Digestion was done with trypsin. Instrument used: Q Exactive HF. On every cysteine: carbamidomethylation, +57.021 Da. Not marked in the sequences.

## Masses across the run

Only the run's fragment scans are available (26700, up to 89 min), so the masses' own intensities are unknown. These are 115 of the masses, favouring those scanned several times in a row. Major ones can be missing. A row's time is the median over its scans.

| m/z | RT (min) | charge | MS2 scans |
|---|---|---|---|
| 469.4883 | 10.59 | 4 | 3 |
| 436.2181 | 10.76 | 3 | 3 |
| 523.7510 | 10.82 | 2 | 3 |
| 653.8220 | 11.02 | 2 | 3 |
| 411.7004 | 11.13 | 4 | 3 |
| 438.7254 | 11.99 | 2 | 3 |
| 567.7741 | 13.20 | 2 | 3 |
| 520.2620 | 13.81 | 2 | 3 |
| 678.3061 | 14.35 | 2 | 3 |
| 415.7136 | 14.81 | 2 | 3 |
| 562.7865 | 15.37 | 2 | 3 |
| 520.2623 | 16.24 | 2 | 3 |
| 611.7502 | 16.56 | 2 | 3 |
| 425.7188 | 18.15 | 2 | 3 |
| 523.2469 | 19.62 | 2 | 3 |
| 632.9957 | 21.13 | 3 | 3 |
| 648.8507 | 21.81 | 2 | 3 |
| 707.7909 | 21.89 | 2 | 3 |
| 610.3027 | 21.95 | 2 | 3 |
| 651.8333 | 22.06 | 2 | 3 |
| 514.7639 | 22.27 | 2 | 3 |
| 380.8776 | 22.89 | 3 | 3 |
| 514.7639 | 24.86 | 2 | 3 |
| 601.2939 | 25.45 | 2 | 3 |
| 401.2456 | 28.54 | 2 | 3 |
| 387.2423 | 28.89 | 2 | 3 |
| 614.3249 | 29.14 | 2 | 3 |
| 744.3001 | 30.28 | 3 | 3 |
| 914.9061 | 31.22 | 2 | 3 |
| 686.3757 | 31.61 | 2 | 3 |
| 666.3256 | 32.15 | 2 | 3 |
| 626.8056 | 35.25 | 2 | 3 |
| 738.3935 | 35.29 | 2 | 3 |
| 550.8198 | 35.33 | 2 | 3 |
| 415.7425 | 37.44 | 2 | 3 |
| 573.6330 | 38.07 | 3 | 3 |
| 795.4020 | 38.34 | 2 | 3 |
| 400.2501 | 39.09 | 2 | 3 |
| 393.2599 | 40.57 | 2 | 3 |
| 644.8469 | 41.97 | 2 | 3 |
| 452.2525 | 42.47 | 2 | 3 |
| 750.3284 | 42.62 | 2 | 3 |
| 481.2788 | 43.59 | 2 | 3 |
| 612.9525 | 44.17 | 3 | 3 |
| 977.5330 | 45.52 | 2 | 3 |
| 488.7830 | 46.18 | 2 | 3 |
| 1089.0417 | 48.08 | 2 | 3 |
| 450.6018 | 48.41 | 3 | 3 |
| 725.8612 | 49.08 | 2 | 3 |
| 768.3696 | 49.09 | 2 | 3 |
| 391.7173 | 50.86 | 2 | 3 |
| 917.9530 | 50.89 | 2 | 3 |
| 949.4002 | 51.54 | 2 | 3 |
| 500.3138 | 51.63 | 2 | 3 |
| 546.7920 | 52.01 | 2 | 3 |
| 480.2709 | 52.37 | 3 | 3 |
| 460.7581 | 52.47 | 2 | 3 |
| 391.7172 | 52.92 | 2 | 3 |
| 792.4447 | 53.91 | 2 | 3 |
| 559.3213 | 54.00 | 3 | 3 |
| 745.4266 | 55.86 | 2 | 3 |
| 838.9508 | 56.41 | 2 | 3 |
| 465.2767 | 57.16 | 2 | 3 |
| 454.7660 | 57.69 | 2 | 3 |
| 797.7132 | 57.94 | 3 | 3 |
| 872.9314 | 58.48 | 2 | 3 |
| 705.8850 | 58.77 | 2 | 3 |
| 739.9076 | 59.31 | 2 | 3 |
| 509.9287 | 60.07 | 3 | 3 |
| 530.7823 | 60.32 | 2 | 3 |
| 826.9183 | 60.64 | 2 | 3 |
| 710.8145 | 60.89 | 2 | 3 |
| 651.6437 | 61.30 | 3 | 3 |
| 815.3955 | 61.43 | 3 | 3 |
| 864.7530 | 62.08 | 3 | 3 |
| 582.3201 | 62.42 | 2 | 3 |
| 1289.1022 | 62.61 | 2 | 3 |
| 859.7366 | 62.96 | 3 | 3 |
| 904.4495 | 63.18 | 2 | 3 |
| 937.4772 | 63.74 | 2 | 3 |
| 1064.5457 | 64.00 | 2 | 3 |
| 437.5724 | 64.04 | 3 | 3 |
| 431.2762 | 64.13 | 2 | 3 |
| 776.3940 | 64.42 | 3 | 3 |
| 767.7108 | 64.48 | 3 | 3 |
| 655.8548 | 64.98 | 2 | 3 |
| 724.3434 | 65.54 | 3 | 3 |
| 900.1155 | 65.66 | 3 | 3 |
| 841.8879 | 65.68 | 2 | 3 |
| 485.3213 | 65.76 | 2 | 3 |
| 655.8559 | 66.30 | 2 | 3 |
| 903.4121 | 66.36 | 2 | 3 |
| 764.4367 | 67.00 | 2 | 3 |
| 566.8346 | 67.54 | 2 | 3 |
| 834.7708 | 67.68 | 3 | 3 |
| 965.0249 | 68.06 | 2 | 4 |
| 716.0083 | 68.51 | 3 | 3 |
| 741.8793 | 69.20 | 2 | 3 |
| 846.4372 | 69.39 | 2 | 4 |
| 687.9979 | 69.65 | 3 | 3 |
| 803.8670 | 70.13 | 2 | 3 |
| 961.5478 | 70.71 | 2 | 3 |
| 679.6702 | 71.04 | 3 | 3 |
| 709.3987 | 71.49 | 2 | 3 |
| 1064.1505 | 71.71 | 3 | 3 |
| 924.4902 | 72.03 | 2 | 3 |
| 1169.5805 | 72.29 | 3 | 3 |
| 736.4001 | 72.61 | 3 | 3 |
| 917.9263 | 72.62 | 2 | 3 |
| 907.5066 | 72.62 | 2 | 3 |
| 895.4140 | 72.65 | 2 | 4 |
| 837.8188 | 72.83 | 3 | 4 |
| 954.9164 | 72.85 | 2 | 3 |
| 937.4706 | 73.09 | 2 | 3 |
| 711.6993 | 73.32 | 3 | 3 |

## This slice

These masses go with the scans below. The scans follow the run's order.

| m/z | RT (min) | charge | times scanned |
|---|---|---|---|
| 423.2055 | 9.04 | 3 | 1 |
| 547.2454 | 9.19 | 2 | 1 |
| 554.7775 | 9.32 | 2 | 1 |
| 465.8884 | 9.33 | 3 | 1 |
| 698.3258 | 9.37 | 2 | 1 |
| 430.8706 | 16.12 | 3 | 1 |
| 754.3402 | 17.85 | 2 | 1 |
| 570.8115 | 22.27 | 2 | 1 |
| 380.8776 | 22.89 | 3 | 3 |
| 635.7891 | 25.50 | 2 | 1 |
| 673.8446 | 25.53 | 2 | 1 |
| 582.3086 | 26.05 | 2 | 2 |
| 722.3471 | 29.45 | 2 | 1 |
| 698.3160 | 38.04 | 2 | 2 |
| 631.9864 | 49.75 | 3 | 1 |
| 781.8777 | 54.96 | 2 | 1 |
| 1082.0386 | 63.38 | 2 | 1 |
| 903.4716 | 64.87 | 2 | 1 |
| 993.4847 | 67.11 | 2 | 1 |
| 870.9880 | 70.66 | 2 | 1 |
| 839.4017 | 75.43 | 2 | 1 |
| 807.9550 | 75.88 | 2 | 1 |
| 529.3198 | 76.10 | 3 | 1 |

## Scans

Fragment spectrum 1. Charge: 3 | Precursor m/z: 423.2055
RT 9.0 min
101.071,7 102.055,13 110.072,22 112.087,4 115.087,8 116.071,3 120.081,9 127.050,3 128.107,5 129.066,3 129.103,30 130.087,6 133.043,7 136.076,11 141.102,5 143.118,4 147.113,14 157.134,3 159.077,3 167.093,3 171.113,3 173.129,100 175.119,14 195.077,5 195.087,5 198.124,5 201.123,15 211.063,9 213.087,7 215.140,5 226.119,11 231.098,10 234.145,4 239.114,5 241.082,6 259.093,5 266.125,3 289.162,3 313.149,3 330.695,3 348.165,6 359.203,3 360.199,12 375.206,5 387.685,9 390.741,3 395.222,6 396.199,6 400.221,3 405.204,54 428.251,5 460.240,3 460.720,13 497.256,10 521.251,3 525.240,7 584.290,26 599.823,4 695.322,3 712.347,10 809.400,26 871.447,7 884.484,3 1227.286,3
Best match: SLEEPQSHANR, 99%
Interpreted peaks:
101.071,7[immonium Q] 102.055,13[immonium E] 110.072,22[immonium H] 112.087,4[immonium R-NH3] 115.087,8[?] 116.071,3[?] 120.081,9[?] 127.050,3[?] 128.107,5[?] 129.066,3[?] 129.103,30[?] 130.087,6[?] 133.043,7[?] 136.076,11[?] 141.102,5[?] 143.118,4[?] 147.113,14[?] 157.134,3[?] 159.077,3[?] 167.093,3[?] 171.113,3[?] 173.129,100[a2] 175.119,14[y1] 195.077,5[?] 195.087,5[?] 198.124,5[internal PQ-CO] 201.123,15[b2] 211.063,9[?] 213.087,7[?] 215.140,5[?] 226.119,11[internal PQ] 231.098,10[internal EE-CO] 234.145,4[?] 239.114,5[?] 241.082,6[internal EE-H2O] 259.093,5[internal EE] 266.125,3[?] 289.162,3[y2] 313.149,3[internal PQS] 330.695,3[?] 348.165,6[y6-NH3 2+] 359.203,3[?] 360.199,12[y3] 375.206,5[?] 387.685,9[?] 390.741,3[?] 395.222,6[?] 396.199,6[y7-H2O 2+] 400.221,3[?] 405.204,54[y7 2+] 428.251,5[?] 460.240,3[?] 460.720,13[y8-H2O 2+] 497.256,10[y4] 521.251,3[?] 525.240,7[y9-H2O 2+] 584.290,26[y5] 599.823,4[?] 695.322,3[y6-NH3] 712.347,10[y6] 809.400,26[y7] 871.447,7[?] 884.484,3[?] 1227.286,3[?]

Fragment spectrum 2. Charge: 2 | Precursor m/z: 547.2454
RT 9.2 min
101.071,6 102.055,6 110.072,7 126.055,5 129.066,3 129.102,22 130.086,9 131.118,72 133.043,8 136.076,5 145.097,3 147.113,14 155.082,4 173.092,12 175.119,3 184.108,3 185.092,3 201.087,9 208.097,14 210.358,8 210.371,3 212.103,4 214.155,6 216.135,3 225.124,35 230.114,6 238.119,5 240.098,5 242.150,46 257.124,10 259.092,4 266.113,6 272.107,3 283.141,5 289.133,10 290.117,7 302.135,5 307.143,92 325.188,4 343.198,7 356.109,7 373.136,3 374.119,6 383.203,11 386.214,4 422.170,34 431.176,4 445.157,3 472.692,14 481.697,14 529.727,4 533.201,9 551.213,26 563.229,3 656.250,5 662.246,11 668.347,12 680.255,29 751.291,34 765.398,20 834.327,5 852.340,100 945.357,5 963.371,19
Best match: LQTAEEDCK, 99%
Interpreted peaks:
101.071,6[immonium Q] 102.055,6[immonium E] 110.072,7[?] 126.055,5[?] 129.066,3[?] 129.102,22[y1-H2O] 130.086,9[y1-NH3] 131.118,72[?] 133.043,8[immonium C(cam)] 136.076,5[?] 145.097,3[internal TA-CO] 147.113,14[y1] 155.082,4[internal TA-H2O] 173.092,12[internal TA] 175.119,3[?] 184.108,3[?] 185.092,3[?] 201.087,9[internal AE] 208.097,14[?] 210.358,8[?] 210.371,3[?] 212.103,4[internal QT-H2O] 214.155,6[a2] 216.135,3[?] 225.124,35[b2-NH3] 230.114,6[internal QT] 238.119,5[?] 240.098,5[?] 242.150,46[b2] 257.124,10[?] 259.092,4[internal EE] 266.113,6[?] 272.107,3[?] 283.141,5[?] 289.133,10[y2-H2O] 290.117,7[y2-NH3] 302.135,5[internal TAE] 307.143,92[y2] 325.188,4[b3-H2O] 343.198,7[b3] 356.109,7[internal EED-H2O] 373.136,3[?] 374.119,6[internal EED] 383.203,11[?] 386.214,4[?] 422.170,34[y3] 431.176,4[internal TAEE] 445.157,3[internal AEED] 472.692,14[?] 481.697,14[y8-H2O 2+] 529.727,4[?] 533.201,9[y4-H2O] 551.213,26[y4] 563.229,3[?] 656.250,5[?] 662.246,11[y5-H2O] 668.347,12[?] 680.255,29[y5] 751.291,34[y6] 765.398,20[?] 834.327,5[y7-H2O] 852.340,100[y7] 945.357,5[?] 963.371,19[y8-NH3]

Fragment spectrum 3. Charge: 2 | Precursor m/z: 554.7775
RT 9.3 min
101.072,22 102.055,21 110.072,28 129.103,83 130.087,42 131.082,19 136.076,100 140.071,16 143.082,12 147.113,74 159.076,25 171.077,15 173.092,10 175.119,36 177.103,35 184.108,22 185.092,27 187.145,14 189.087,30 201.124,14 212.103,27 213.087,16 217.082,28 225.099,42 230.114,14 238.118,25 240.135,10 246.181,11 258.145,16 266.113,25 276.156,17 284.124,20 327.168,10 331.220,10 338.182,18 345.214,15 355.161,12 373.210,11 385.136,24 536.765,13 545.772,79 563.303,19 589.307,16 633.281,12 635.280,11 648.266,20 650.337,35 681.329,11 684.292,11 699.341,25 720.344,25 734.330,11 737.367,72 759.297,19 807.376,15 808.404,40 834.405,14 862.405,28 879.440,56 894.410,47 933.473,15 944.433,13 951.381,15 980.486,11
Best match: QTAASSSSLEK, 99%
Interpreted peaks:
101.072,22[a1] 102.055,21[immonium E] 110.072,28[?] 129.103,83[y1-H2O] 130.087,42[y1-NH3] 131.082,19[?] 136.076,100[?] 140.071,16[?] 143.082,12[?] 147.113,74[y1] 159.076,25[?] 171.077,15[?] 173.092,10[?] 175.119,36[?] 177.103,35[?] 184.108,22[?] 185.092,27[?] 187.145,14[?] 189.087,30[?] 201.124,14[?] 212.103,27[b2-H2O] 213.087,16[b2-NH3] 217.082,28[?] 225.099,42[?] 230.114,14[b2] 238.118,25[?] 240.135,10[?] 246.181,11[?] 258.145,16[y2-H2O] 266.113,25[?] 276.156,17[y2] 284.124,20[b3-NH3] 327.168,10[?] 331.220,10[?] 338.182,18[?] 345.214,15[?] 355.161,12[b4-NH3] 373.210,11[?] 385.136,24[?] 536.765,13[?] 545.772,79[precursor-H2O 2+] 563.303,19[y5] 589.307,16[?] 633.281,12[b7] 635.280,11[?] 648.266,20[?] 650.337,35[y6] 681.329,11[?] 684.292,11[?] 699.341,25[?] 720.344,25[y7-NH3] 734.330,11[?] 737.367,72[y7] 759.297,19[?] 807.376,15[?] 808.404,40[y8] 834.405,14[?] 862.405,28[y9-NH3] 879.440,56[y9] 894.410,47[?] 933.473,15[?] 944.433,13[b10-H2O] 951.381,15[?] 980.486,11[y10]

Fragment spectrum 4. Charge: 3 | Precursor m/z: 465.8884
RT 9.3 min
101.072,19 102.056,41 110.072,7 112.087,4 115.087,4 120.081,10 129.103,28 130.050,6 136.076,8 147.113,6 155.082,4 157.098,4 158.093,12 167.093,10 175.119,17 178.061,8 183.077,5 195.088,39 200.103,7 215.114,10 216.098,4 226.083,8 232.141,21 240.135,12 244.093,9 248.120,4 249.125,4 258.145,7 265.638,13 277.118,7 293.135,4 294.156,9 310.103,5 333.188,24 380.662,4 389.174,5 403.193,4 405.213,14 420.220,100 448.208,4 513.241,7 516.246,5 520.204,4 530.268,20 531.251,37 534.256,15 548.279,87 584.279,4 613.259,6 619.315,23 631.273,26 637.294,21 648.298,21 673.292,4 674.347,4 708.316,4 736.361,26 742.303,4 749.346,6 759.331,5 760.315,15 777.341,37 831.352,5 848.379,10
Best match: KEFENEAQSTGR, 99%
Interpreted peaks:
101.072,19[immonium Q] 102.056,41[immonium E] 110.072,7[?] 112.087,4[immonium R-NH3] 115.087,4[?] 120.081,10[immonium F] 129.103,28[?] 130.050,6[?] 136.076,8[?] 147.113,6[?] 155.082,4[?] 157.098,4[?] 158.093,12[y1-NH3] 167.093,10[?] 175.119,17[y1] 178.061,8[?] 183.077,5[?] 195.088,39[?] 200.103,7[internal AQ] 215.114,10[y2-NH3] 216.098,4[internal QS] 226.083,8[internal EN-H2O] 232.141,21[y2] 240.135,12[b2-H2O] 244.093,9[internal EN] 248.120,4[?] 249.125,4[internal EF-CO] 258.145,7[b2] 265.638,13[y5-H2O 2+] 277.118,7[internal EF] 293.135,4[?] 294.156,9[?] 310.103,5[?] 333.188,24[y3] 380.662,4[b6-NH3 2+] 389.174,5[b6 2+] 403.193,4[y4-NH3] 405.213,14[b3] 420.220,100[y4] 448.208,4[?] 513.241,7[?] 516.246,5[b4-H2O] 520.204,4[internal EFEN] 530.268,20[y5-H2O] 531.251,37[y5-NH3] 534.256,15[b4] 548.279,87[y5] 584.279,4[?] 613.259,6[?] 619.315,23[y6] 631.273,26[b5-NH3] 637.294,21[?] 648.298,21[b5] 673.292,4[?] 674.347,4[?] 708.316,4[?] 736.361,26[?] 742.303,4[?] 749.346,6[a6] 759.331,5[b6-H2O] 760.315,15[b6-NH3] 777.341,37[b6] 831.352,5[b7-NH3] 848.379,10[b7]

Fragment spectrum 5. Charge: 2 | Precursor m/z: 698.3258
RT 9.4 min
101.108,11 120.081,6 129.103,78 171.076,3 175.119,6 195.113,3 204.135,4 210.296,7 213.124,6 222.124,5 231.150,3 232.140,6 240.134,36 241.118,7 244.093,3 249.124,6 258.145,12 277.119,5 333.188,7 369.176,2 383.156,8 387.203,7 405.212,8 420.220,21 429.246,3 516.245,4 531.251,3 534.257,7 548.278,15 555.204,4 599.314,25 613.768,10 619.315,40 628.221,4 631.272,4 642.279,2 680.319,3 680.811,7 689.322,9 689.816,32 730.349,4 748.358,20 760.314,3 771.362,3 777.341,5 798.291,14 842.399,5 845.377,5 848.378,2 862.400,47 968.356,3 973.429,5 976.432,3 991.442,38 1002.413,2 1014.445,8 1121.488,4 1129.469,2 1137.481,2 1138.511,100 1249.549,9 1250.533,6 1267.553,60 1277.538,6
Same neutral mass as scan 4, in a different charge state and at about the same time. Shared peaks include scan 4's b6, b7, y1, y2, y3, y4, y5 and y6.
Best match: KEFENEAQSTGR, 99%
Interpreted peaks:
101.108,11[a1] 120.081,6[immonium F] 129.103,78[?] 171.076,3[?] 175.119,6[y1] 195.113,3[?] 204.135,4[?] 210.296,7[?] 213.124,6[?] 222.124,5[?] 231.150,3[?] 232.140,6[y2] 240.134,36[b2-H2O] 241.118,7[b2-NH3] 244.093,3[internal EN] 249.124,6[internal EF-CO] 258.145,12[b2] 277.119,5[internal EF] 333.188,7[y3] 369.176,2[?] 383.156,8[?] 387.203,7[b3-H2O] 405.212,8[b3] 420.220,21[y4] 429.246,3[?] 516.245,4[b4-H2O] 531.251,3[y5-NH3] 534.257,7[b4] 548.278,15[y5] 555.204,4[?] 599.314,25[?] 613.768,10[?] 619.315,40[y6] 628.221,4[?] 631.272,4[b5-NH3] 642.279,2[?] 680.319,3[?] 680.811,7[?] 689.322,9[precursor-H2O 2+] 689.816,32[precursor-NH3 2+] 730.349,4[y7-H2O] 748.358,20[y7] 760.314,3[b6-NH3] 771.362,3[?] 777.341,5[b6] 798.291,14[?] 842.399,5[?] 845.377,5[y8-NH3] 848.378,2[b7] 862.400,47[y8] 968.356,3[?] 973.429,5[y9-H2O] 976.432,3[b8] 991.442,38[y9] 1002.413,2[?] 1014.445,8[?] 1121.488,4[y10-NH3] 1129.469,2[?] 1137.481,2[?] 1138.511,100[y10] 1249.549,9[y11-H2O] 1250.533,6[y11-NH3] 1267.553,60[y11] 1277.538,6[?]

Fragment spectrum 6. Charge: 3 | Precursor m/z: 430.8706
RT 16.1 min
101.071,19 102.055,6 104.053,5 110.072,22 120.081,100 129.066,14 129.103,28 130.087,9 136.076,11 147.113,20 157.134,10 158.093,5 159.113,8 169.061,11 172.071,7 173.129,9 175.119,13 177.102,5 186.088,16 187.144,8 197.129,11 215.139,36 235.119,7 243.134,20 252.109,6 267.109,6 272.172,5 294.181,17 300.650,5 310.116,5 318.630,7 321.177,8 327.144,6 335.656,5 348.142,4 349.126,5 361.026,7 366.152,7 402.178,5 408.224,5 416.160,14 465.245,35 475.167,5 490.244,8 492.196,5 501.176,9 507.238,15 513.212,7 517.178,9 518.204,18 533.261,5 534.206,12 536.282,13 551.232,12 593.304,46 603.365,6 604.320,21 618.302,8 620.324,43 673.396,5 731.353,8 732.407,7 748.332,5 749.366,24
Best match: NNHQGFGAGNFK, 99%
Interpreted peaks:
101.071,19[immonium Q] 102.055,6[?] 104.053,5[?] 110.072,22[immonium H] 120.081,100[immonium F] 129.066,14[?] 129.103,28[y1-H2O] 130.087,9[y1-NH3] 136.076,11[?] 147.113,20[y1] 157.134,10[?] 158.093,5[?] 159.113,8[?] 169.061,11[?] 172.071,7[?] 173.129,9[?] 175.119,13[?] 177.102,5[?] 186.088,16[internal GAG] 187.144,8[?] 197.129,11[?] 215.139,36[?] 235.119,7[?] 243.134,20[?] 252.109,6[?] 267.109,6[?] 272.172,5[?] 294.181,17[y2] 300.650,5[?] 310.116,5[?] 318.630,7[?] 321.177,8[?] 327.144,6[?] 335.656,5[?] 348.142,4[b3-H2O] 349.126,5[b3-NH3] 361.026,7[?] 366.152,7[b3] 402.178,5[?] 408.224,5[y3] 416.160,14[?] 465.245,35[y4] 475.167,5[?] 490.244,8[?] 492.196,5[?] 501.176,9[?] 507.238,15[?] 513.212,7[?] 517.178,9[?] 518.204,18[?] 533.261,5[?] 534.206,12[b5-NH3] 536.282,13[y5] 551.232,12[b5] 593.304,46[y6] 603.365,6[?] 604.320,21[?] 618.302,8[?] 620.324,43[?] 673.396,5[?] 731.353,8[?] 732.407,7[?] 748.332,5[?] 749.366,24[?]

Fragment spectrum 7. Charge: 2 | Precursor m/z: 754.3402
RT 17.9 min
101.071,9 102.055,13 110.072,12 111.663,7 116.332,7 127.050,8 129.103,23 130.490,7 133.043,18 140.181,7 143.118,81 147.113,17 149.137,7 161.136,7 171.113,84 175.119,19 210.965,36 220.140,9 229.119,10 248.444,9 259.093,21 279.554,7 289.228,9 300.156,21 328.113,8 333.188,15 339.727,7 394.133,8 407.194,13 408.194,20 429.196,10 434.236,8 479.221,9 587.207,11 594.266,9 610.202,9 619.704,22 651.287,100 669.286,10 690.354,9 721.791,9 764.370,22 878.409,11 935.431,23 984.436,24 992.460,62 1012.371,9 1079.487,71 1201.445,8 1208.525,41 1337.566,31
Best match: AVEESGGNLGCTGTR, 99%
Interpreted peaks:
101.071,9[?] 102.055,13[immonium E] 110.072,12[?] 111.663,7[?] 116.332,7[?] 127.050,8[?] 129.103,23[?] 130.490,7[?] 133.043,18[immonium C(cam)] 140.181,7[?] 143.118,81[a2] 147.113,17[?] 149.137,7[?] 161.136,7[?] 171.113,84[b2] 175.119,19[y1] 210.965,36[?] 220.140,9[?] 229.119,10[internal VE] 248.444,9[?] 259.093,21[internal EE] 279.554,7[?] 289.228,9[?] 300.156,21[b3] 328.113,8[?] 333.188,15[y3] 339.727,7[?] 394.133,8[?] 407.194,13[?] 408.194,20[?] 429.196,10[b4] 434.236,8[y4] 479.221,9[?] 587.207,11[?] 594.266,9[y5] 610.202,9[?] 619.704,22[?] 651.287,100[y6] 669.286,10[y13 2+] 690.354,9[?] 721.791,9[?] 764.370,22[y7] 878.409,11[y8] 935.431,23[y9] 984.436,24[?] 992.460,62[y10] 1012.371,9[?] 1079.487,71[y11] 1201.445,8[?] 1208.525,41[y12] 1337.566,31[y13]

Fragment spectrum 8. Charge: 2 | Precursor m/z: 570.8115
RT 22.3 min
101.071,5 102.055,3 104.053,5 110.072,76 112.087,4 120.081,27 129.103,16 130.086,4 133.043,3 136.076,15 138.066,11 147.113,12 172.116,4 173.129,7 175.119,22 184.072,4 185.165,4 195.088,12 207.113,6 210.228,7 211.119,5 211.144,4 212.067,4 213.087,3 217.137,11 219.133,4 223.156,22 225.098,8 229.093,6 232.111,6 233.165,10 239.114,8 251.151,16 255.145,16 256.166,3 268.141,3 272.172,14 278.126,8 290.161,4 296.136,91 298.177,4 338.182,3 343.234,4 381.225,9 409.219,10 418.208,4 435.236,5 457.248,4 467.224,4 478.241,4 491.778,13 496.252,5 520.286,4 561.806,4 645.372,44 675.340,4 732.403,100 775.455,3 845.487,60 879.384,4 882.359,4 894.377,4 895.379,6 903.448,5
Best match: TGHISPLYPR, 99%
Interpreted peaks:
101.071,5[?] 102.055,3[?] 104.053,5[?] 110.072,76[immonium H] 112.087,4[immonium R-NH3] 120.081,27[?] 129.103,16[?] 130.086,4[?] 133.043,3[?] 136.076,15[immonium Y] 138.066,11[?] 147.113,12[?] 172.116,4[?] 173.129,7[?] 175.119,22[y1] 184.072,4[?] 185.165,4[?] 195.088,12[internal GH] 207.113,6[?] 210.228,7[?] 211.119,5[?] 211.144,4[internal PL] 212.067,4[?] 213.087,3[?] 217.137,11[?] 219.133,4[?] 223.156,22[internal HI-CO] 225.098,8[?] 229.093,6[?] 232.111,6[?] 233.165,10[?] 239.114,8[?] 251.151,16[internal HI] 255.145,16[y2-NH3] 256.166,3[?] 268.141,3[a3] 272.172,14[y2] 278.126,8[b3-H2O] 290.161,4[?] 296.136,91[b3] 298.177,4[internal ISP] 338.182,3[internal HIS] 343.234,4[?] 381.225,9[a4] 409.219,10[b4] 418.208,4[y3-NH3] 435.236,5[y3] 457.248,4[?] 467.224,4[?] 478.241,4[b5-H2O] 491.778,13[y8 2+] 496.252,5[b5] 520.286,4[y9 2+] 561.806,4[precursor-H2O 2+] 645.372,44[y5] 675.340,4[?] 732.403,100[y6] 775.455,3[?] 845.487,60[y7] 879.384,4[?] 882.359,4[?] 894.377,4[?] 895.379,6[?] 903.448,5[?]

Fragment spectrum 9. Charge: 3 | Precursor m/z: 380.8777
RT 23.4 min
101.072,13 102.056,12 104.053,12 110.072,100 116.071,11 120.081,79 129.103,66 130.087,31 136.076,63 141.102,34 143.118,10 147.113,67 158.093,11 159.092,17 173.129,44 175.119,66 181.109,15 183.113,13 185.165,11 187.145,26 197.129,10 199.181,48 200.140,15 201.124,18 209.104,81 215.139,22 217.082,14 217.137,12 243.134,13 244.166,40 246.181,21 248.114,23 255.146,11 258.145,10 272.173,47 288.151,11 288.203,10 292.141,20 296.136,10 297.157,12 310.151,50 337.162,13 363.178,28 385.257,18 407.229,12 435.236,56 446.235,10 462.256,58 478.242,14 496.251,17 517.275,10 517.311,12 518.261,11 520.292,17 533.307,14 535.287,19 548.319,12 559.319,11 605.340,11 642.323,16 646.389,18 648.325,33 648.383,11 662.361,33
The same neutral mass as scan 8, in a different charge state. Recurring here: that scan's b3, b5, y1, y2, y3 and y9 2+.
Best match: TGHISPLYPR, 99%
Interpreted peaks:
101.072,13[?] 102.056,12[?] 104.053,12[?] 110.072,100[immonium H] 116.071,11[?] 120.081,79[?] 129.103,66[?] 130.087,31[?] 136.076,63[immonium Y] 141.102,34[?] 143.118,10[?] 147.113,67[?] 158.093,11[y1-NH3] 159.092,17[?] 173.129,44[?] 175.119,66[y1] 181.109,15[?] 183.113,13[?] 185.165,11[?] 187.145,26[?] 197.129,10[?] 199.181,48[?] 200.140,15[?] 201.124,18[?] 209.104,81[?] 215.139,22[?] 217.082,14[?] 217.137,12[?] 243.134,13[?] 244.166,40[?] 246.181,21[?] 248.114,23[?] 255.146,11[y2-NH3] 258.145,10[?] 272.173,47[y2] 288.151,11[b6-H2O 2+] 288.203,10[?] 292.141,20[?] 296.136,10[b3] 297.157,12[b6 2+] 310.151,50[?] 337.162,13[?] 363.178,28[?] 385.257,18[?] 407.229,12[?] 435.236,56[y3] 446.235,10[?] 462.256,58[?] 478.242,14[b5-H2O] 496.251,17[b5] 517.275,10[?] 517.311,12[?] 518.261,11[?] 520.292,17[y9 2+] 533.307,14[?] 535.287,19[?] 548.319,12[y4] 559.319,11[?] 605.340,11[?] 642.323,16[?] 646.389,18[?] 648.325,33[?] 648.383,11[?] 662.361,33[?]

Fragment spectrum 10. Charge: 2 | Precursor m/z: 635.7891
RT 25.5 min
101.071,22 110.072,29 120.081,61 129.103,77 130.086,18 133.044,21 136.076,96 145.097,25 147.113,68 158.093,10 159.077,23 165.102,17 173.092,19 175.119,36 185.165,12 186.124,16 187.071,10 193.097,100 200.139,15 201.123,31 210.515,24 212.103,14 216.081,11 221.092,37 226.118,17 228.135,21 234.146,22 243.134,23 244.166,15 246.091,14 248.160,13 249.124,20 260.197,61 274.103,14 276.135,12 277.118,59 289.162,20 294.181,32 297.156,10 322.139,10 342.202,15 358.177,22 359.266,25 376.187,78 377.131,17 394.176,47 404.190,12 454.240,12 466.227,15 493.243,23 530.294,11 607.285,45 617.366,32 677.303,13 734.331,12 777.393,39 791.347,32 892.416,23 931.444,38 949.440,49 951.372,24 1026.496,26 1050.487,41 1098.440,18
Best match: GYTGDGINVCSK, 99%
Interpreted peaks:
101.071,22[?] 110.072,29[?] 120.081,61[?] 129.103,77[y1-H2O] 130.086,18[y1-NH3] 133.044,21[immonium C(cam)] 136.076,96[immonium Y] 145.097,25[?] 147.113,68[y1] 158.093,10[?] 159.077,23[?] 165.102,17[?] 173.092,19[?] 175.119,36[?] 185.165,12[?] 186.124,16[?] 187.071,10[?] 193.097,100[a2] 200.139,15[?] 201.123,31[?] 210.515,24[?] 212.103,14[?] 216.081,11[?] 221.092,37[b2] 226.118,17[?] 228.135,21[?] 234.146,22[y2] 243.134,23[?] 244.166,15[?] 246.091,14[?] 248.160,13[?] 249.124,20[?] 260.197,61[?] 274.103,14[internal TGD] 276.135,12[?] 277.118,59[?] 289.162,20[?] 294.181,32[?] 297.156,10[?] 322.139,10[b3] 342.202,15[?] 358.177,22[?] 359.266,25[?] 376.187,78[?] 377.131,17[?] 394.176,47[y3] 404.190,12[?] 454.240,12[?] 466.227,15[?] 493.243,23[y4] 530.294,11[?] 607.285,45[y5] 617.366,32[?] 677.303,13[?] 734.331,12[?] 777.393,39[y7] 791.347,32[?] 892.416,23[y8] 931.444,38[?] 949.440,49[y9] 951.372,24[?] 1026.496,26[?] 1050.487,41[y10] 1098.440,18[?]

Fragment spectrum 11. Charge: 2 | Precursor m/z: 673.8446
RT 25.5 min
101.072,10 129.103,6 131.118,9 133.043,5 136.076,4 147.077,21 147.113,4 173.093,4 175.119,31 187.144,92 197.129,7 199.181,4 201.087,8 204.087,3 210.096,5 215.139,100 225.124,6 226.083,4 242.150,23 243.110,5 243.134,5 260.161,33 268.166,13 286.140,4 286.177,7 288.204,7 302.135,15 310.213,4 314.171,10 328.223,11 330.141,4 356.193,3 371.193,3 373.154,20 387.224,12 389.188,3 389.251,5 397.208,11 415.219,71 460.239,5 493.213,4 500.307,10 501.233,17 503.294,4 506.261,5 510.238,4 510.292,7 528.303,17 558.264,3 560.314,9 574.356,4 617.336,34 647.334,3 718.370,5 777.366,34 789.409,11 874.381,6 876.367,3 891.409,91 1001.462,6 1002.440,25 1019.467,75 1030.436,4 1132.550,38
Best match: TLIQNCGGNTIR, 99%
Interpreted peaks:
101.072,10[immonium Q] 129.103,6[?] 131.118,9[?] 133.043,5[immonium C(cam)] 136.076,4[?] 147.077,21[?] 147.113,4[?] 173.093,4[?] 175.119,31[y1] 187.144,92[a2] 197.129,7[b2-H2O] 199.181,4[?] 201.087,8[?] 204.087,3[?] 210.096,5[?] 215.139,100[b2] 225.124,6[?] 226.083,4[?] 242.150,23[internal IQ] 243.110,5[internal QN] 243.134,5[?] 260.161,33[?] 268.166,13[?] 286.140,4[?] 286.177,7[?] 288.204,7[y2] 302.135,15[?] 310.213,4[b3-H2O] 314.171,10[?] 328.223,11[b3] 330.141,4[internal GGNT] 356.193,3[internal IQN] 371.193,3[?] 373.154,20[?] 387.224,12[?] 389.188,3[y7 2+] 389.251,5[y3] 397.208,11[?] 415.219,71[?] 460.239,5[?] 493.213,4[?] 500.307,10[?] 501.233,17[y9-H2O 2+] 503.294,4[y4] 506.261,5[?] 510.238,4[y9 2+] 510.292,7[?] 528.303,17[?] 558.264,3[y10-NH3 2+] 560.314,9[y5] 574.356,4[?] 617.336,34[y6] 647.334,3[?] 718.370,5[?] 777.366,34[y7] 789.409,11[?] 874.381,6[y8-NH3] 876.367,3[?] 891.409,91[y8] 1001.462,6[y9-H2O] 1002.440,25[y9-NH3] 1019.467,75[y9] 1030.436,4[?] 1132.550,38[y10]

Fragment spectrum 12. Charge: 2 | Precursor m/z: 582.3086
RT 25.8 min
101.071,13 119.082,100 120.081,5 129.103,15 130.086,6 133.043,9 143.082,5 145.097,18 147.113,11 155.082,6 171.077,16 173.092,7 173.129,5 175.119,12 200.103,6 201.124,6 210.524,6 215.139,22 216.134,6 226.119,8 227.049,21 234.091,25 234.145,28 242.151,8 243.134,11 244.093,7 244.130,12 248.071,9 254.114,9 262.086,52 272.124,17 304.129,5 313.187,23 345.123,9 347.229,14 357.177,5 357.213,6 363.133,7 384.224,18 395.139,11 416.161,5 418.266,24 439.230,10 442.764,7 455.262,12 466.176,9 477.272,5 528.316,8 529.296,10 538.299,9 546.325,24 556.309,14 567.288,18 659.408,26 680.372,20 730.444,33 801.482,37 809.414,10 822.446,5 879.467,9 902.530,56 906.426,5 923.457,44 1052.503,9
Best match: TCTAAIQAISK, 99%
Interpreted peaks:
101.071,13[immonium Q] 119.082,100[?] 120.081,5[?] 129.103,15[y1-H2O] 130.086,6[y1-NH3] 133.043,9[immonium C(cam)] 143.082,5[?] 145.097,18[?] 147.113,11[y1] 155.082,6[?] 171.077,16[?] 173.092,7[?] 173.129,5[?] 175.119,12[?] 200.103,6[?] 201.124,6[?] 210.524,6[?] 215.139,22[?] 216.134,6[y2-H2O] 226.119,8[internal TAA-H2O] 227.049,21[?] 234.091,25[a2] 234.145,28[y2] 242.151,8[?] 243.134,11[?] 244.093,7[?] 244.130,12[internal TAA] 248.071,9[?] 254.114,9[?] 262.086,52[b2] 272.124,17[?] 304.129,5[?] 313.187,23[internal AIQ] 345.123,9[b3-H2O] 347.229,14[y3] 357.177,5[?] 357.213,6[y7-NH3 2+] 363.133,7[b3] 384.224,18[internal AAIQ] 395.139,11[?] 416.161,5[b4-H2O] 418.266,24[y4] 439.230,10[?] 442.764,7[y9-H2O 2+] 455.262,12[?] 466.176,9[?] 477.272,5[?] 528.316,8[y5-H2O] 529.296,10[y5-NH3] 538.299,9[?] 546.325,24[y5] 556.309,14[?] 567.288,18[?] 659.408,26[y6] 680.372,20[?] 730.444,33[y7] 801.482,37[y8] 809.414,10[?] 822.446,5[?] 879.467,9[?] 902.530,56[y9] 906.426,5[?] 923.457,44[?] 1052.503,9[?]

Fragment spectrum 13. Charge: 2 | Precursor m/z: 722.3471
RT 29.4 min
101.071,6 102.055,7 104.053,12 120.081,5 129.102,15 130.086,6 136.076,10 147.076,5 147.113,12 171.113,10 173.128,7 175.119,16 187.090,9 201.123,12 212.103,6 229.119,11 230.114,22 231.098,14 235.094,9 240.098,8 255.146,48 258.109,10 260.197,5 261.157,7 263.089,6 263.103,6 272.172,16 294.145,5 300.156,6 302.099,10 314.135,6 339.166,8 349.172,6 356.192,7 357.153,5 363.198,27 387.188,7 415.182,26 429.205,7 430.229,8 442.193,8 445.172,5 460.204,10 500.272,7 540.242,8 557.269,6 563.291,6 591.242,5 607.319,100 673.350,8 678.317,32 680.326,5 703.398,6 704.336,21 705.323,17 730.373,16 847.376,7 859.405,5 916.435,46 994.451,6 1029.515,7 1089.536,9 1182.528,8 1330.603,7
Best match: IGEDIGEGPSNVEK, 99%
Interpreted peaks:
101.071,6[?] 102.055,7[immonium E] 104.053,12[?] 120.081,5[?] 129.102,15[y1-H2O] 130.086,6[y1-NH3] 136.076,10[?] 147.076,5[?] 147.113,12[y1] 171.113,10[b2] 173.128,7[?] 175.119,16[?] 187.090,9[?] 201.123,12[?] 212.103,6[?] 229.119,11[?] 230.114,22[?] 231.098,14[?] 235.094,9[?] 240.098,8[?] 255.146,48[?] 258.109,10[?] 260.197,5[?] 261.157,7[?] 263.089,6[?] 263.103,6[?] 272.172,16[?] 294.145,5[?] 300.156,6[b3] 302.099,10[?] 314.135,6[?] 339.166,8[?] 349.172,6[?] 356.192,7[?] 357.153,5[?] 363.198,27[?] 387.188,7[a4] 415.182,26[b4] 429.205,7[?] 430.229,8[?] 442.193,8[?] 445.172,5[?] 460.204,10[?] 500.272,7[?] 540.242,8[?] 557.269,6[?] 563.291,6[?] 591.242,5[?] 607.319,100[?] 673.350,8[y6] 678.317,32[?] 680.326,5[?] 703.398,6[?] 704.336,21[?] 705.323,17[?] 730.373,16[y7] 847.376,7[?] 859.405,5[y8] 916.435,46[y9] 994.451,6[?] 1029.515,7[y10] 1089.536,9[?] 1182.528,8[?] 1330.603,7[y13]

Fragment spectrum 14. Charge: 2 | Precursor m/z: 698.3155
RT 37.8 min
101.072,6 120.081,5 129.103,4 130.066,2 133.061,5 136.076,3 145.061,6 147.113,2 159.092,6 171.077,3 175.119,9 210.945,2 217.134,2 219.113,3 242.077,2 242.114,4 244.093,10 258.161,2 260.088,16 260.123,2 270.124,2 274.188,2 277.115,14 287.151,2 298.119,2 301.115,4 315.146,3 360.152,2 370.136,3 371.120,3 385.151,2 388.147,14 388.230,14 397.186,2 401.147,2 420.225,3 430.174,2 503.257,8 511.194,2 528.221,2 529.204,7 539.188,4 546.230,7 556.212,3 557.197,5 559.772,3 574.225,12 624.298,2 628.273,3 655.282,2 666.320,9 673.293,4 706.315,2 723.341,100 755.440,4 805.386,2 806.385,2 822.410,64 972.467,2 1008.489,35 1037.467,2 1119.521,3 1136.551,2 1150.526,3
Best match: SGDQWVGYDNVR, 99%
Interpreted peaks:
101.072,6[immonium Q] 120.081,5[?] 129.103,4[?] 130.066,2[?] 133.061,5[?] 136.076,3[immonium Y] 145.061,6[b2] 147.113,2[?] 159.092,6[immonium W] 171.077,3[?] 175.119,9[y1] 210.945,2[?] 217.134,2[?] 219.113,3[?] 242.077,2[b3-H2O] 242.114,4[?] 244.093,10[internal DQ] 258.161,2[?] 260.088,16[b3] 260.123,2[?] 270.124,2[?] 274.188,2[y2] 277.115,14[?] 287.151,2[internal QW-CO] 298.119,2[?] 301.115,4[internal GDQ] 315.146,3[internal QW] 360.152,2[a4] 370.136,3[b4-H2O] 371.120,3[b4-NH3] 385.151,2[?] 388.147,14[b4] 388.230,14[y3] 397.186,2[?] 401.147,2[?] 420.225,3[?] 430.174,2[internal DQW] 503.257,8[y4] 511.194,2[?] 528.221,2[?] 529.204,7[?] 539.188,4[?] 546.230,7[a5] 556.212,3[b5-H2O] 557.197,5[b5-NH3] 559.772,3[y9-H2O 2+] 574.225,12[b5] 624.298,2[?] 628.273,3[?] 655.282,2[b6-H2O] 666.320,9[y5] 673.293,4[b6] 706.315,2[y6-NH3] 723.341,100[y6] 755.440,4[?] 805.386,2[y7-NH3] 806.385,2[y7-NH3 isotope] 822.410,64[y7] 972.467,2[?] 1008.489,35[y8] 1037.467,2[?] 1119.521,3[y9-NH3] 1136.551,2[y9] 1150.526,3[?]

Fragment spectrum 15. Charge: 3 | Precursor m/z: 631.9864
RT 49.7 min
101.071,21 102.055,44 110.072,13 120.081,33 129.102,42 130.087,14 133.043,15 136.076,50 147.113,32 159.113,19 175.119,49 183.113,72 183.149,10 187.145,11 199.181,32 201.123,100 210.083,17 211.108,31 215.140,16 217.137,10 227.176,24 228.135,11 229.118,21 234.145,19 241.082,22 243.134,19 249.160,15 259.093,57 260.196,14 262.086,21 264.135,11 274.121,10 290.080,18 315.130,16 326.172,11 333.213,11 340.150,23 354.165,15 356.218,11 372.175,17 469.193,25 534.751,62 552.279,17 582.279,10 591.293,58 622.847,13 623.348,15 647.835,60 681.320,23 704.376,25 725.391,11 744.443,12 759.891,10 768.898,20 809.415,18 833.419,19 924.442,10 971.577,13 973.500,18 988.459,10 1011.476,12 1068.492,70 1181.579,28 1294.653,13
Best match: EVEEILLGSDKEYVDR, 99%
Interpreted peaks:
101.071,21[?] 102.055,44[a1] 110.072,13[?] 120.081,33[?] 129.102,42[?] 130.087,14[?] 133.043,15[?] 136.076,50[immonium Y] 147.113,32[?] 159.113,19[?] 175.119,49[y1] 183.113,72[?] 183.149,10[?] 187.145,11[?] 199.181,32[internal IL-CO] 201.123,100[a2] 210.083,17[?] 211.108,31[b2-H2O] 215.140,16[internal EI-CO] 217.137,10[?] 227.176,24[internal IL] 228.135,11[?] 229.118,21[b2] 234.145,19[?] 241.082,22[internal EE-H2O] 243.134,19[internal EI] 249.160,15[?] 259.093,57[internal EE] 260.196,14[?] 262.086,21[?] 264.135,11[?] 274.121,10[?] 290.080,18[?] 315.130,16[?] 326.172,11[?] 333.213,11[?] 340.150,23[b3-H2O] 354.165,15[internal EEI-H2O] 356.218,11[internal EIL] 372.175,17[internal EEI] 469.193,25[b4-H2O] 534.751,62[y9 2+] 552.279,17[y4] 582.279,10[b5-H2O] 591.293,58[y10 2+] 622.847,13[?] 623.348,15[?] 647.835,60[y11 2+] 681.320,23[y5] 704.376,25[y12 2+] 725.391,11[?] 744.443,12[?] 759.891,10[y13-H2O 2+] 768.898,20[y13 2+] 809.415,18[y6] 833.419,19[y14 2+] 924.442,10[y7] 971.577,13[?] 973.500,18[?] 988.459,10[?] 1011.476,12[y8] 1068.492,70[y9] 1181.579,28[y10] 1294.653,13[y11]

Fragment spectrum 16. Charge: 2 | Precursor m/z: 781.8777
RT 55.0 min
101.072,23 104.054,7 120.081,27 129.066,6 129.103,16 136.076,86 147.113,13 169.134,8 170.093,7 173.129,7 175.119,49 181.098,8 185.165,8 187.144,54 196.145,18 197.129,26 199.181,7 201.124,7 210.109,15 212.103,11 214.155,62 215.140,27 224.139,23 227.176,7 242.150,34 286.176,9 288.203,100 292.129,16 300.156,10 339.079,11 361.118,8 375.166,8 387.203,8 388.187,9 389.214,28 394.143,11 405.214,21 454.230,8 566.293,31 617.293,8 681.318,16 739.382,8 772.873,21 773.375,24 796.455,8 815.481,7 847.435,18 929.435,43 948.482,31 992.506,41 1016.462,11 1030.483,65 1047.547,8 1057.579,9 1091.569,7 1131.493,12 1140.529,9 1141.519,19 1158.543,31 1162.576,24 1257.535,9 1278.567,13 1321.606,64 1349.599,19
Best match: QLYQTFTDYDIR, 99%
Interpreted peaks:
101.072,23[a1] 104.054,7[?] 120.081,27[immonium F] 129.066,6[?] 129.103,16[?] 136.076,86[immonium Y] 147.113,13[?] 169.134,8[?] 170.093,7[?] 173.129,7[?] 175.119,49[y1] 181.098,8[?] 185.165,8[?] 187.144,54[?] 196.145,18[?] 197.129,26[?] 199.181,7[?] 201.124,7[?] 210.109,15[?] 212.103,11[?] 214.155,62[a2] 215.140,27[?] 224.139,23[b2-H2O] 227.176,7[?] 242.150,34[b2] 286.176,9[?] 288.203,100[y2] 292.129,16[internal YQ] 300.156,10[?] 339.079,11[?] 361.118,8[?] 375.166,8[?] 387.203,8[b3-H2O] 388.187,9[b3-NH3] 389.214,28[?] 394.143,11[?] 405.214,21[b3] 454.230,8[?] 566.293,31[y4] 617.293,8[b5-NH3] 681.318,16[y5] 739.382,8[?] 772.873,21[precursor-H2O 2+] 773.375,24[precursor-H2O 2+ isotope] 796.455,8[?] 815.481,7[?] 847.435,18[?] 929.435,43[y7] 948.482,31[?] 992.506,41[?] 1016.462,11[?] 1030.483,65[y8] 1047.547,8[?] 1057.579,9[?] 1091.569,7[?] 1131.493,12[?] 1140.529,9[y9-H2O] 1141.519,19[y9-NH3] 1158.543,31[y9] 1162.576,24[?] 1257.535,9[b10-H2O] 1278.567,13[?] 1321.606,64[y10] 1349.599,19[?]

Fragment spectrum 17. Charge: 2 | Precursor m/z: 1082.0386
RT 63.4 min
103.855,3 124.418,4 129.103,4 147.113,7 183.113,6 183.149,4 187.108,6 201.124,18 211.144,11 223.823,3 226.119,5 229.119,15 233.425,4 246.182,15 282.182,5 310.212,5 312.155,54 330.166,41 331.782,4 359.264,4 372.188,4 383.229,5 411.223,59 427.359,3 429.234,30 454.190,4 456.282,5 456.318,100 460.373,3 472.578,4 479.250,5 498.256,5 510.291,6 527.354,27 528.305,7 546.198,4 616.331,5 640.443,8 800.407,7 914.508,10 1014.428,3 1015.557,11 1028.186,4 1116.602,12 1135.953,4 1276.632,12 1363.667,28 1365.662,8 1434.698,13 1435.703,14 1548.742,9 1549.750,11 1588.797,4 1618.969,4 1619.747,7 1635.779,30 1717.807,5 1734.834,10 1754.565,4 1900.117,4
Best match: DLTVVSNASCTTNCLAPLVK, 99%
Interpreted peaks:
103.855,3[?] 124.418,4[?] 129.103,4[y1-H2O] 147.113,7[y1] 183.113,6[?] 183.149,4[internal PL-CO] 187.108,6[internal VS] 201.124,18[a2] 211.144,11[internal PL] 223.823,3[?] 226.119,5[?] 229.119,15[b2] 233.425,4[?] 246.182,15[y2] 282.182,5[internal LAP] 310.212,5[internal PLV] 312.155,54[b3-H2O] 330.166,41[b3] 331.782,4[?] 359.264,4[y3] 372.188,4[internal VSNA] 383.229,5[?] 411.223,59[b4-H2O] 427.359,3[?] 429.234,30[b4] 454.190,4[?] 456.282,5[?] 456.318,100[y4] 460.373,3[?] 472.578,4[?] 479.250,5[?] 498.256,5[?] 510.291,6[b5-H2O] 527.354,27[y5] 528.305,7[b5] 546.198,4[?] 616.331,5[?] 640.443,8[y6] 800.407,7[b8] 914.508,10[y8] 1014.428,3[?] 1015.557,11[y9] 1028.186,4[?] 1116.602,12[y10] 1135.953,4[?] 1276.632,12[y11] 1363.667,28[y12] 1365.662,8[?] 1434.698,13[y13] 1435.703,14[y13 isotope] 1548.742,9[y14] 1549.750,11[y14 isotope] 1588.797,4[?] 1618.969,4[?] 1619.747,7[?] 1635.779,30[y15] 1717.807,5[y16-NH3] 1734.834,10[y16] 1754.565,4[?] 1900.117,4[?]

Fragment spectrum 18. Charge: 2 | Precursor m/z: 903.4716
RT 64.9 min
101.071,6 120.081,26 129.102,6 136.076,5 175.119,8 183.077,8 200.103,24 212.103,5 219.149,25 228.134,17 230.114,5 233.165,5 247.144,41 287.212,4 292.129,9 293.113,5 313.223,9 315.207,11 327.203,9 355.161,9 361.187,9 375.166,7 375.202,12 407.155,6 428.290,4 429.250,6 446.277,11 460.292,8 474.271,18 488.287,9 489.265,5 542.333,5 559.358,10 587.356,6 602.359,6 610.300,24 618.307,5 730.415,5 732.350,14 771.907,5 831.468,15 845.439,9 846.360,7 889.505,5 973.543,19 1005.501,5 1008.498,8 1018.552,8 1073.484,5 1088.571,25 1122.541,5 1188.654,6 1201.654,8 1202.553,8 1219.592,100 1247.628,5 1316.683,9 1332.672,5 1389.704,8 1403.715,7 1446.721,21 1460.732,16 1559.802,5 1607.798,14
Best match: VFIGGLPNYLNEDQVK, 99%
Interpreted peaks:
101.071,6[immonium Q] 120.081,26[immonium F] 129.102,6[y1-H2O] 136.076,5[immonium Y] 175.119,8[?] 183.077,8[?] 200.103,24[?] 212.103,5[internal PN] 219.149,25[a2] 228.134,17[internal LN] 230.114,5[?] 233.165,5[?] 247.144,41[b2] 287.212,4[?] 292.129,9[?] 293.113,5[?] 313.223,9[?] 315.207,11[?] 327.203,9[?] 355.161,9[?] 361.187,9[?] 375.166,7[internal PNY] 375.202,12[internal FIGG] 407.155,6[?] 428.290,4[?] 429.250,6[?] 446.277,11[a5] 460.292,8[?] 474.271,18[b5] 488.287,9[?] 489.265,5[y4] 542.333,5[?] 559.358,10[a6] 587.356,6[b6] 602.359,6[?] 610.300,24[y10 2+] 618.307,5[y5] 730.415,5[?] 732.350,14[y6] 771.907,5[?] 831.468,15[?] 845.439,9[y7] 846.360,7[?] 889.505,5[?] 973.543,19[?] 1005.501,5[?] 1008.498,8[y8] 1018.552,8[?] 1073.484,5[?] 1088.571,25[?] 1122.541,5[y9] 1188.654,6[?] 1201.654,8[?] 1202.553,8[?] 1219.592,100[y10] 1247.628,5[?] 1316.683,9[?] 1332.672,5[y11] 1389.704,8[y12] 1403.715,7[?] 1446.721,21[y13] 1460.732,16[?] 1559.802,5[y14] 1607.798,14[?]

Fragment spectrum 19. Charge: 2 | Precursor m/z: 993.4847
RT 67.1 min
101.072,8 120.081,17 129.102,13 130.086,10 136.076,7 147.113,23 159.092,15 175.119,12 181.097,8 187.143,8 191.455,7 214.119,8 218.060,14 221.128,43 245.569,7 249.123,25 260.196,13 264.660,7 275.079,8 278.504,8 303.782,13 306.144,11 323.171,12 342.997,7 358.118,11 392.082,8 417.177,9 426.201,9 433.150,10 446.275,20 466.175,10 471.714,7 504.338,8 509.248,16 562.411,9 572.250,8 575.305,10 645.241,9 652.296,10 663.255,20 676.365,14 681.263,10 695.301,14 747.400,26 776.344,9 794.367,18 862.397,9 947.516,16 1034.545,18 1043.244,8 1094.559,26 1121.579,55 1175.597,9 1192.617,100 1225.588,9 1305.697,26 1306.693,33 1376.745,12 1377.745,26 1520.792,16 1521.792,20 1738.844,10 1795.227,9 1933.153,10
Best match: TFGCGSAIASSSLATEWIK, 99%
Interpreted peaks:
101.072,8[?] 120.081,17[immonium F] 129.102,13[y1-H2O] 130.086,10[y1-NH3] 136.076,7[?] 147.113,23[y1] 159.092,15[immonium W] 175.119,12[?] 181.097,8[?] 187.143,8[?] 191.455,7[?] 214.119,8[?] 218.060,14[internal GC] 221.128,43[a2] 245.569,7[?] 249.123,25[b2] 260.196,13[y2] 264.660,7[?] 275.079,8[internal GCG] 278.504,8[?] 303.782,13[?] 306.144,11[b3] 323.171,12[?] 342.997,7[?] 358.118,11[?] 392.082,8[?] 417.177,9[internal TEW] 426.201,9[?] 433.150,10[?] 446.275,20[y3] 466.175,10[b4] 471.714,7[?] 504.338,8[?] 509.248,16[?] 562.411,9[?] 572.250,8[?] 575.305,10[?] 645.241,9[?] 652.296,10[?] 663.255,20[b7-H2O] 676.365,14[y5] 681.263,10[b7] 695.301,14[?] 747.400,26[y6] 776.344,9[b8-H2O] 794.367,18[?] 862.397,9[?] 947.516,16[y8] 1034.545,18[y9] 1043.244,8[?] 1094.559,26[?] 1121.579,55[y10] 1175.597,9[y11-NH3] 1192.617,100[y11] 1225.588,9[?] 1305.697,26[y12] 1306.693,33[y12 isotope] 1376.745,12[y13] 1377.745,26[?] 1520.792,16[y15] 1521.792,20[y15 isotope] 1738.844,10[?] 1795.227,9[?] 1933.153,10[?]

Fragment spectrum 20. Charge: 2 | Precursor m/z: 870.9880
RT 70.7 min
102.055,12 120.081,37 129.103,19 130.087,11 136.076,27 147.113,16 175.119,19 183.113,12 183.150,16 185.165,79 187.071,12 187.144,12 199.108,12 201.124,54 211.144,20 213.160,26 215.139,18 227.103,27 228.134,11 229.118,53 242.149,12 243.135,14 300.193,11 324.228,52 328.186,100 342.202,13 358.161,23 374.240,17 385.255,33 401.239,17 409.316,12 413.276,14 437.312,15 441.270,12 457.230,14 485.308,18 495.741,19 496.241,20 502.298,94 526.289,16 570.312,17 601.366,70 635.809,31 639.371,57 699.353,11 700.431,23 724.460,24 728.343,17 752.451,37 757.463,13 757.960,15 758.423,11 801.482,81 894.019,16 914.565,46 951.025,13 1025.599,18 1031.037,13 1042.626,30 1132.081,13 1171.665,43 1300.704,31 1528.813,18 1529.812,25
Best match: VIDLEEQLTVVGANIK, 99%
Interpreted peaks:
102.055,12[immonium E] 120.081,37[?] 129.103,19[y1-H2O] 130.087,11[y1-NH3] 136.076,27[?] 147.113,16[y1] 175.119,19[?] 183.113,12[internal TV-H2O] 183.150,16[?] 185.165,79[a2] 187.071,12[?] 187.144,12[internal LT-CO] 199.108,12[?] 201.124,54[internal TV] 211.144,20[?] 213.160,26[b2] 215.139,18[internal LT] 227.103,27[?] 228.134,11[internal NI] 229.118,53[internal ID] 242.149,12[internal QL] 243.135,14[internal LE] 300.193,11[a3] 324.228,52[?] 328.186,100[b3] 342.202,13[internal IDL] 358.161,23[internal DLE] 374.240,17[y3] 385.255,33[?] 401.239,17[?] 409.316,12[?] 413.276,14[a4] 437.312,15[?] 441.270,12[b4] 457.230,14[?] 485.308,18[?] 495.741,19[?] 496.241,20[?] 502.298,94[y5] 526.289,16[?] 570.312,17[b5] 601.366,70[y6] 635.809,31[?] 639.371,57[?] 699.353,11[b6] 700.431,23[y7] 724.460,24[?] 728.343,17[?] 752.451,37[?] 757.463,13[?] 757.960,15[?] 758.423,11[?] 801.482,81[y8] 894.019,16[?] 914.565,46[y9] 951.025,13[?] 1025.599,18[y10-NH3] 1031.037,13[?] 1042.626,30[y10] 1132.081,13[?] 1171.665,43[y11] 1300.704,31[y12] 1528.813,18[y14] 1529.812,25[y14 isotope]

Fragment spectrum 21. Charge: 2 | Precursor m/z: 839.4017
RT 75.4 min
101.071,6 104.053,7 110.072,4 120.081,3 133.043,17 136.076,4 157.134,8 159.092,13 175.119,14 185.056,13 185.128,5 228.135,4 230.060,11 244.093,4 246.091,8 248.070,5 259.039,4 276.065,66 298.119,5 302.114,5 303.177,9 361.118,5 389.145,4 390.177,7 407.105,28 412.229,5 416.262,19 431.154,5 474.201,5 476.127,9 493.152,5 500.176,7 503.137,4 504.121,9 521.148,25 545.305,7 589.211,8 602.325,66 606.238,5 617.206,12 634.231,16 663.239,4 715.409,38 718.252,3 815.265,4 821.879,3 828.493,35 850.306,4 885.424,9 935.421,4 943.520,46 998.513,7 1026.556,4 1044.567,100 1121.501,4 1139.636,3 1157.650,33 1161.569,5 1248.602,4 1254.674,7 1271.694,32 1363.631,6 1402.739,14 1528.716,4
Best match: CDMNLTDLLGELQR, 99%
Interpreted peaks:
101.071,6[immonium Q] 104.053,7[immonium M] 110.072,4[?] 120.081,3[?] 133.043,17[a1] 136.076,4[?] 157.134,8[?] 159.092,13[?] 175.119,14[y1] 185.056,13[?] 185.128,5[?] 228.135,4[internal NL] 230.060,11[?] 244.093,4[?] 246.091,8[internal MN] 248.070,5[a2] 259.039,4[?] 276.065,66[b2] 298.119,5[?] 302.114,5[?] 303.177,9[y2] 361.118,5[internal DMN] 389.145,4[?] 390.177,7[?] 407.105,28[b3] 412.229,5[?] 416.262,19[y3] 431.154,5[?] 474.201,5[internal DMNL] 476.127,9[?] 493.152,5[a4] 500.176,7[?] 503.137,4[b4-H2O] 504.121,9[b4-NH3] 521.148,25[b4] 545.305,7[y4] 589.211,8[?] 602.325,66[y5] 606.238,5[a5] 617.206,12[b5-NH3] 634.231,16[b5] 663.239,4[?] 715.409,38[y6] 718.252,3[b6-NH3] 815.265,4[?] 821.879,3[?] 828.493,35[y7] 850.306,4[b7] 885.424,9[?] 935.421,4[?] 943.520,46[y8] 998.513,7[?] 1026.556,4[y9-H2O] 1044.567,100[y9] 1121.501,4[?] 1139.636,3[y10-H2O] 1157.650,33[y10] 1161.569,5[?] 1248.602,4[?] 1254.674,7[y11-NH3] 1271.694,32[y11] 1363.631,6[?] 1402.739,14[y12] 1528.716,4[?]

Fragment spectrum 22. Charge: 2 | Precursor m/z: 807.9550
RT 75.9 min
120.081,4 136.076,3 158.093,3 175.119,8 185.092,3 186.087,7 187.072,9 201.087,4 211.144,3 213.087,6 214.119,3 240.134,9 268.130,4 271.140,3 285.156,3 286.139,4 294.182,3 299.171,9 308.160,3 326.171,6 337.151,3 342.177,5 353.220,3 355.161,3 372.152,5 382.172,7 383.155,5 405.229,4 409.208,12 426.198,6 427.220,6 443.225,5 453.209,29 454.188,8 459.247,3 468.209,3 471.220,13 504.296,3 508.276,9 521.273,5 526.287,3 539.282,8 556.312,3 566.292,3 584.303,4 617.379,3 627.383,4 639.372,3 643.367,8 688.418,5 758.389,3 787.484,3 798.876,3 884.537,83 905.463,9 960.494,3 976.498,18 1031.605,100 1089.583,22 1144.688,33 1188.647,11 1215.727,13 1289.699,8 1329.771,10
Best match: EGVNAIFPVALVMVR, 99%
Interpreted peaks:
120.081,4[immonium F] 136.076,3[?] 158.093,3[y1-NH3] 175.119,8[y1] 185.092,3[?] 186.087,7[internal NA] 187.072,9[b2] 201.087,4[?] 211.144,3[?] 213.087,6[?] 214.119,3[internal VN] 240.134,9[?] 268.130,4[b3-H2O] 271.140,3[internal GVN] 285.156,3[internal VNA] 286.139,4[b3] 294.182,3[?] 299.171,9[internal NAI] 308.160,3[?] 326.171,6[?] 337.151,3[?] 342.177,5[internal GVNA] 353.220,3[?] 355.161,3[?] 372.152,5[?] 382.172,7[b4-H2O] 383.155,5[b4-NH3] 405.229,4[y3] 409.208,12[?] 426.198,6[?] 427.220,6[?] 443.225,5[a5] 453.209,29[b5-H2O] 454.188,8[b5-NH3] 459.247,3[?] 468.209,3[?] 471.220,13[b5] 504.296,3[y4] 508.276,9[?] 521.273,5[?] 526.287,3[?] 539.282,8[?] 556.312,3[a6] 566.292,3[b6-H2O] 584.303,4[b6] 617.379,3[y5] 627.383,4[?] 639.372,3[?] 643.367,8[?] 688.418,5[y6] 758.389,3[?] 787.484,3[y7] 798.876,3[?] 884.537,83[y8] 905.463,9[?] 960.494,3[?] 976.498,18[?] 1031.605,100[y9] 1089.583,22[?] 1144.688,33[y10] 1188.647,11[?] 1215.727,13[y11] 1289.699,8[?] 1329.771,10[y12]

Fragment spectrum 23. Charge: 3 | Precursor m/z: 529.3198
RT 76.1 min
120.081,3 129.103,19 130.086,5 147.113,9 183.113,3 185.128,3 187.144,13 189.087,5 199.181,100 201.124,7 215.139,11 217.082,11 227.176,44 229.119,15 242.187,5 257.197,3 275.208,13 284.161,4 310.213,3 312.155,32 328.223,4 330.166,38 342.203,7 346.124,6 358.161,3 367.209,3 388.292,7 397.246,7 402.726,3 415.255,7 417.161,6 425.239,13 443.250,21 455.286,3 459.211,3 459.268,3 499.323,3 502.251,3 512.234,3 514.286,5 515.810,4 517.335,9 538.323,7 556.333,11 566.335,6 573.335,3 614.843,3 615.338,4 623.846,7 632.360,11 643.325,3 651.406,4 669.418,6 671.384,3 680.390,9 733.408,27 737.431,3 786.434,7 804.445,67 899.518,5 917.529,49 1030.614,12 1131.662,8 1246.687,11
Best match: LLLDTLLATDELKK, 99%
Interpreted peaks:
120.081,3[?] 129.103,19[y1-H2O] 130.086,5[y1-NH3] 147.113,9[y1] 183.113,3[?] 185.128,3[internal LA] 187.144,13[internal TL-CO] 189.087,5[internal DT-CO] 199.181,100[a2] 201.124,7[internal LD-CO] 215.139,11[internal TL] 217.082,11[internal DT] 227.176,44[b2] 229.119,15[internal LD] 242.187,5[internal LK] 257.197,3[y2-H2O] 275.208,13[y2] 284.161,4[?] 310.213,3[internal TLL-H2O] 312.155,32[internal LDT-H2O] 328.223,4[internal TLL] 330.166,38[internal LDT] 342.203,7[internal LLD] 346.124,6[internal TDE] 358.161,3[internal DEL] 367.209,3[y6 2+] 388.292,7[y3] 397.246,7[?] 402.726,3[y7 2+] 415.255,7[?] 417.161,6[internal ATDE] 425.239,13[?] 443.250,21[internal LLDT] 455.286,3[b4] 459.211,3[internal TDEL] 459.268,3[y8 2+] 499.323,3[y4-H2O] 502.251,3[?] 512.234,3[?] 514.286,5[?] 515.810,4[y9 2+] 517.335,9[y4] 538.323,7[b5-H2O] 556.333,11[b5] 566.335,6[y10 2+] 573.335,3[?] 614.843,3[y11-H2O 2+] 615.338,4[y5-NH3] 623.846,7[y11 2+] 632.360,11[y5] 643.325,3[?] 651.406,4[b6-H2O] 669.418,6[b6] 671.384,3[y12-H2O 2+] 680.390,9[y12 2+] 733.408,27[y6] 737.431,3[?] 786.434,7[y7-H2O] 804.445,67[y7] 899.518,5[y8-H2O] 917.529,49[y8] 1030.614,12[y9] 1131.662,8[y10] 1246.687,11[y11]

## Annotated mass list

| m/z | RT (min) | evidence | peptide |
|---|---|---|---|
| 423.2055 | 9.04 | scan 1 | SLEEPQSHANR |
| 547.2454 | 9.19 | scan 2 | LQTAEEDCK |
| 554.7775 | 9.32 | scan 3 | QTAASSSSLEK |
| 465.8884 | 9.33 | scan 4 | KEFENEAQSTGR |
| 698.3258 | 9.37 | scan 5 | KEFENEAQSTGR |
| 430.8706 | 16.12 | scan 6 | NNHQGFGAGNFK |
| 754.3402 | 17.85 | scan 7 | AVEESGGNLGCTGTR |
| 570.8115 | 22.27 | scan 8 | TGHISPLYPR |
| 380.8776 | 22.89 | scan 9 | TGHISPLYPR |
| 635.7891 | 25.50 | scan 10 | GYTGDGINVCSK |
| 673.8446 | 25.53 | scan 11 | TLIQNCGGNTIR |
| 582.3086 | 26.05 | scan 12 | TCTAAIQAISK |
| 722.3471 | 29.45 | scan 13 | IGEDIGEGPSNVEK |
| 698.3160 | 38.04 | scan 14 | SGDQWVGYDNVR |
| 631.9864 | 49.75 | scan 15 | EVEEILLGSDKEYVDR |
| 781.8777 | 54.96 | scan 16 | QLYQTFTDYDIR |
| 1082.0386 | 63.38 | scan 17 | DLTVVSNASCTTNCLAPLVK |
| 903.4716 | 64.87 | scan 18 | VFIGGLPNYLNEDQVK |
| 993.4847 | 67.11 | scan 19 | TFGCGSAIASSSLATEWIK |
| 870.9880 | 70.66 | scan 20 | VIDLEEQLTVVGANIK |
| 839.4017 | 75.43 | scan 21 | CDMNLTDLLGELQR |
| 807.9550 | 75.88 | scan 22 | EGVNAIFPVALVMVR |
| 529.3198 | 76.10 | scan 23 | LLLDTLLATDELKK |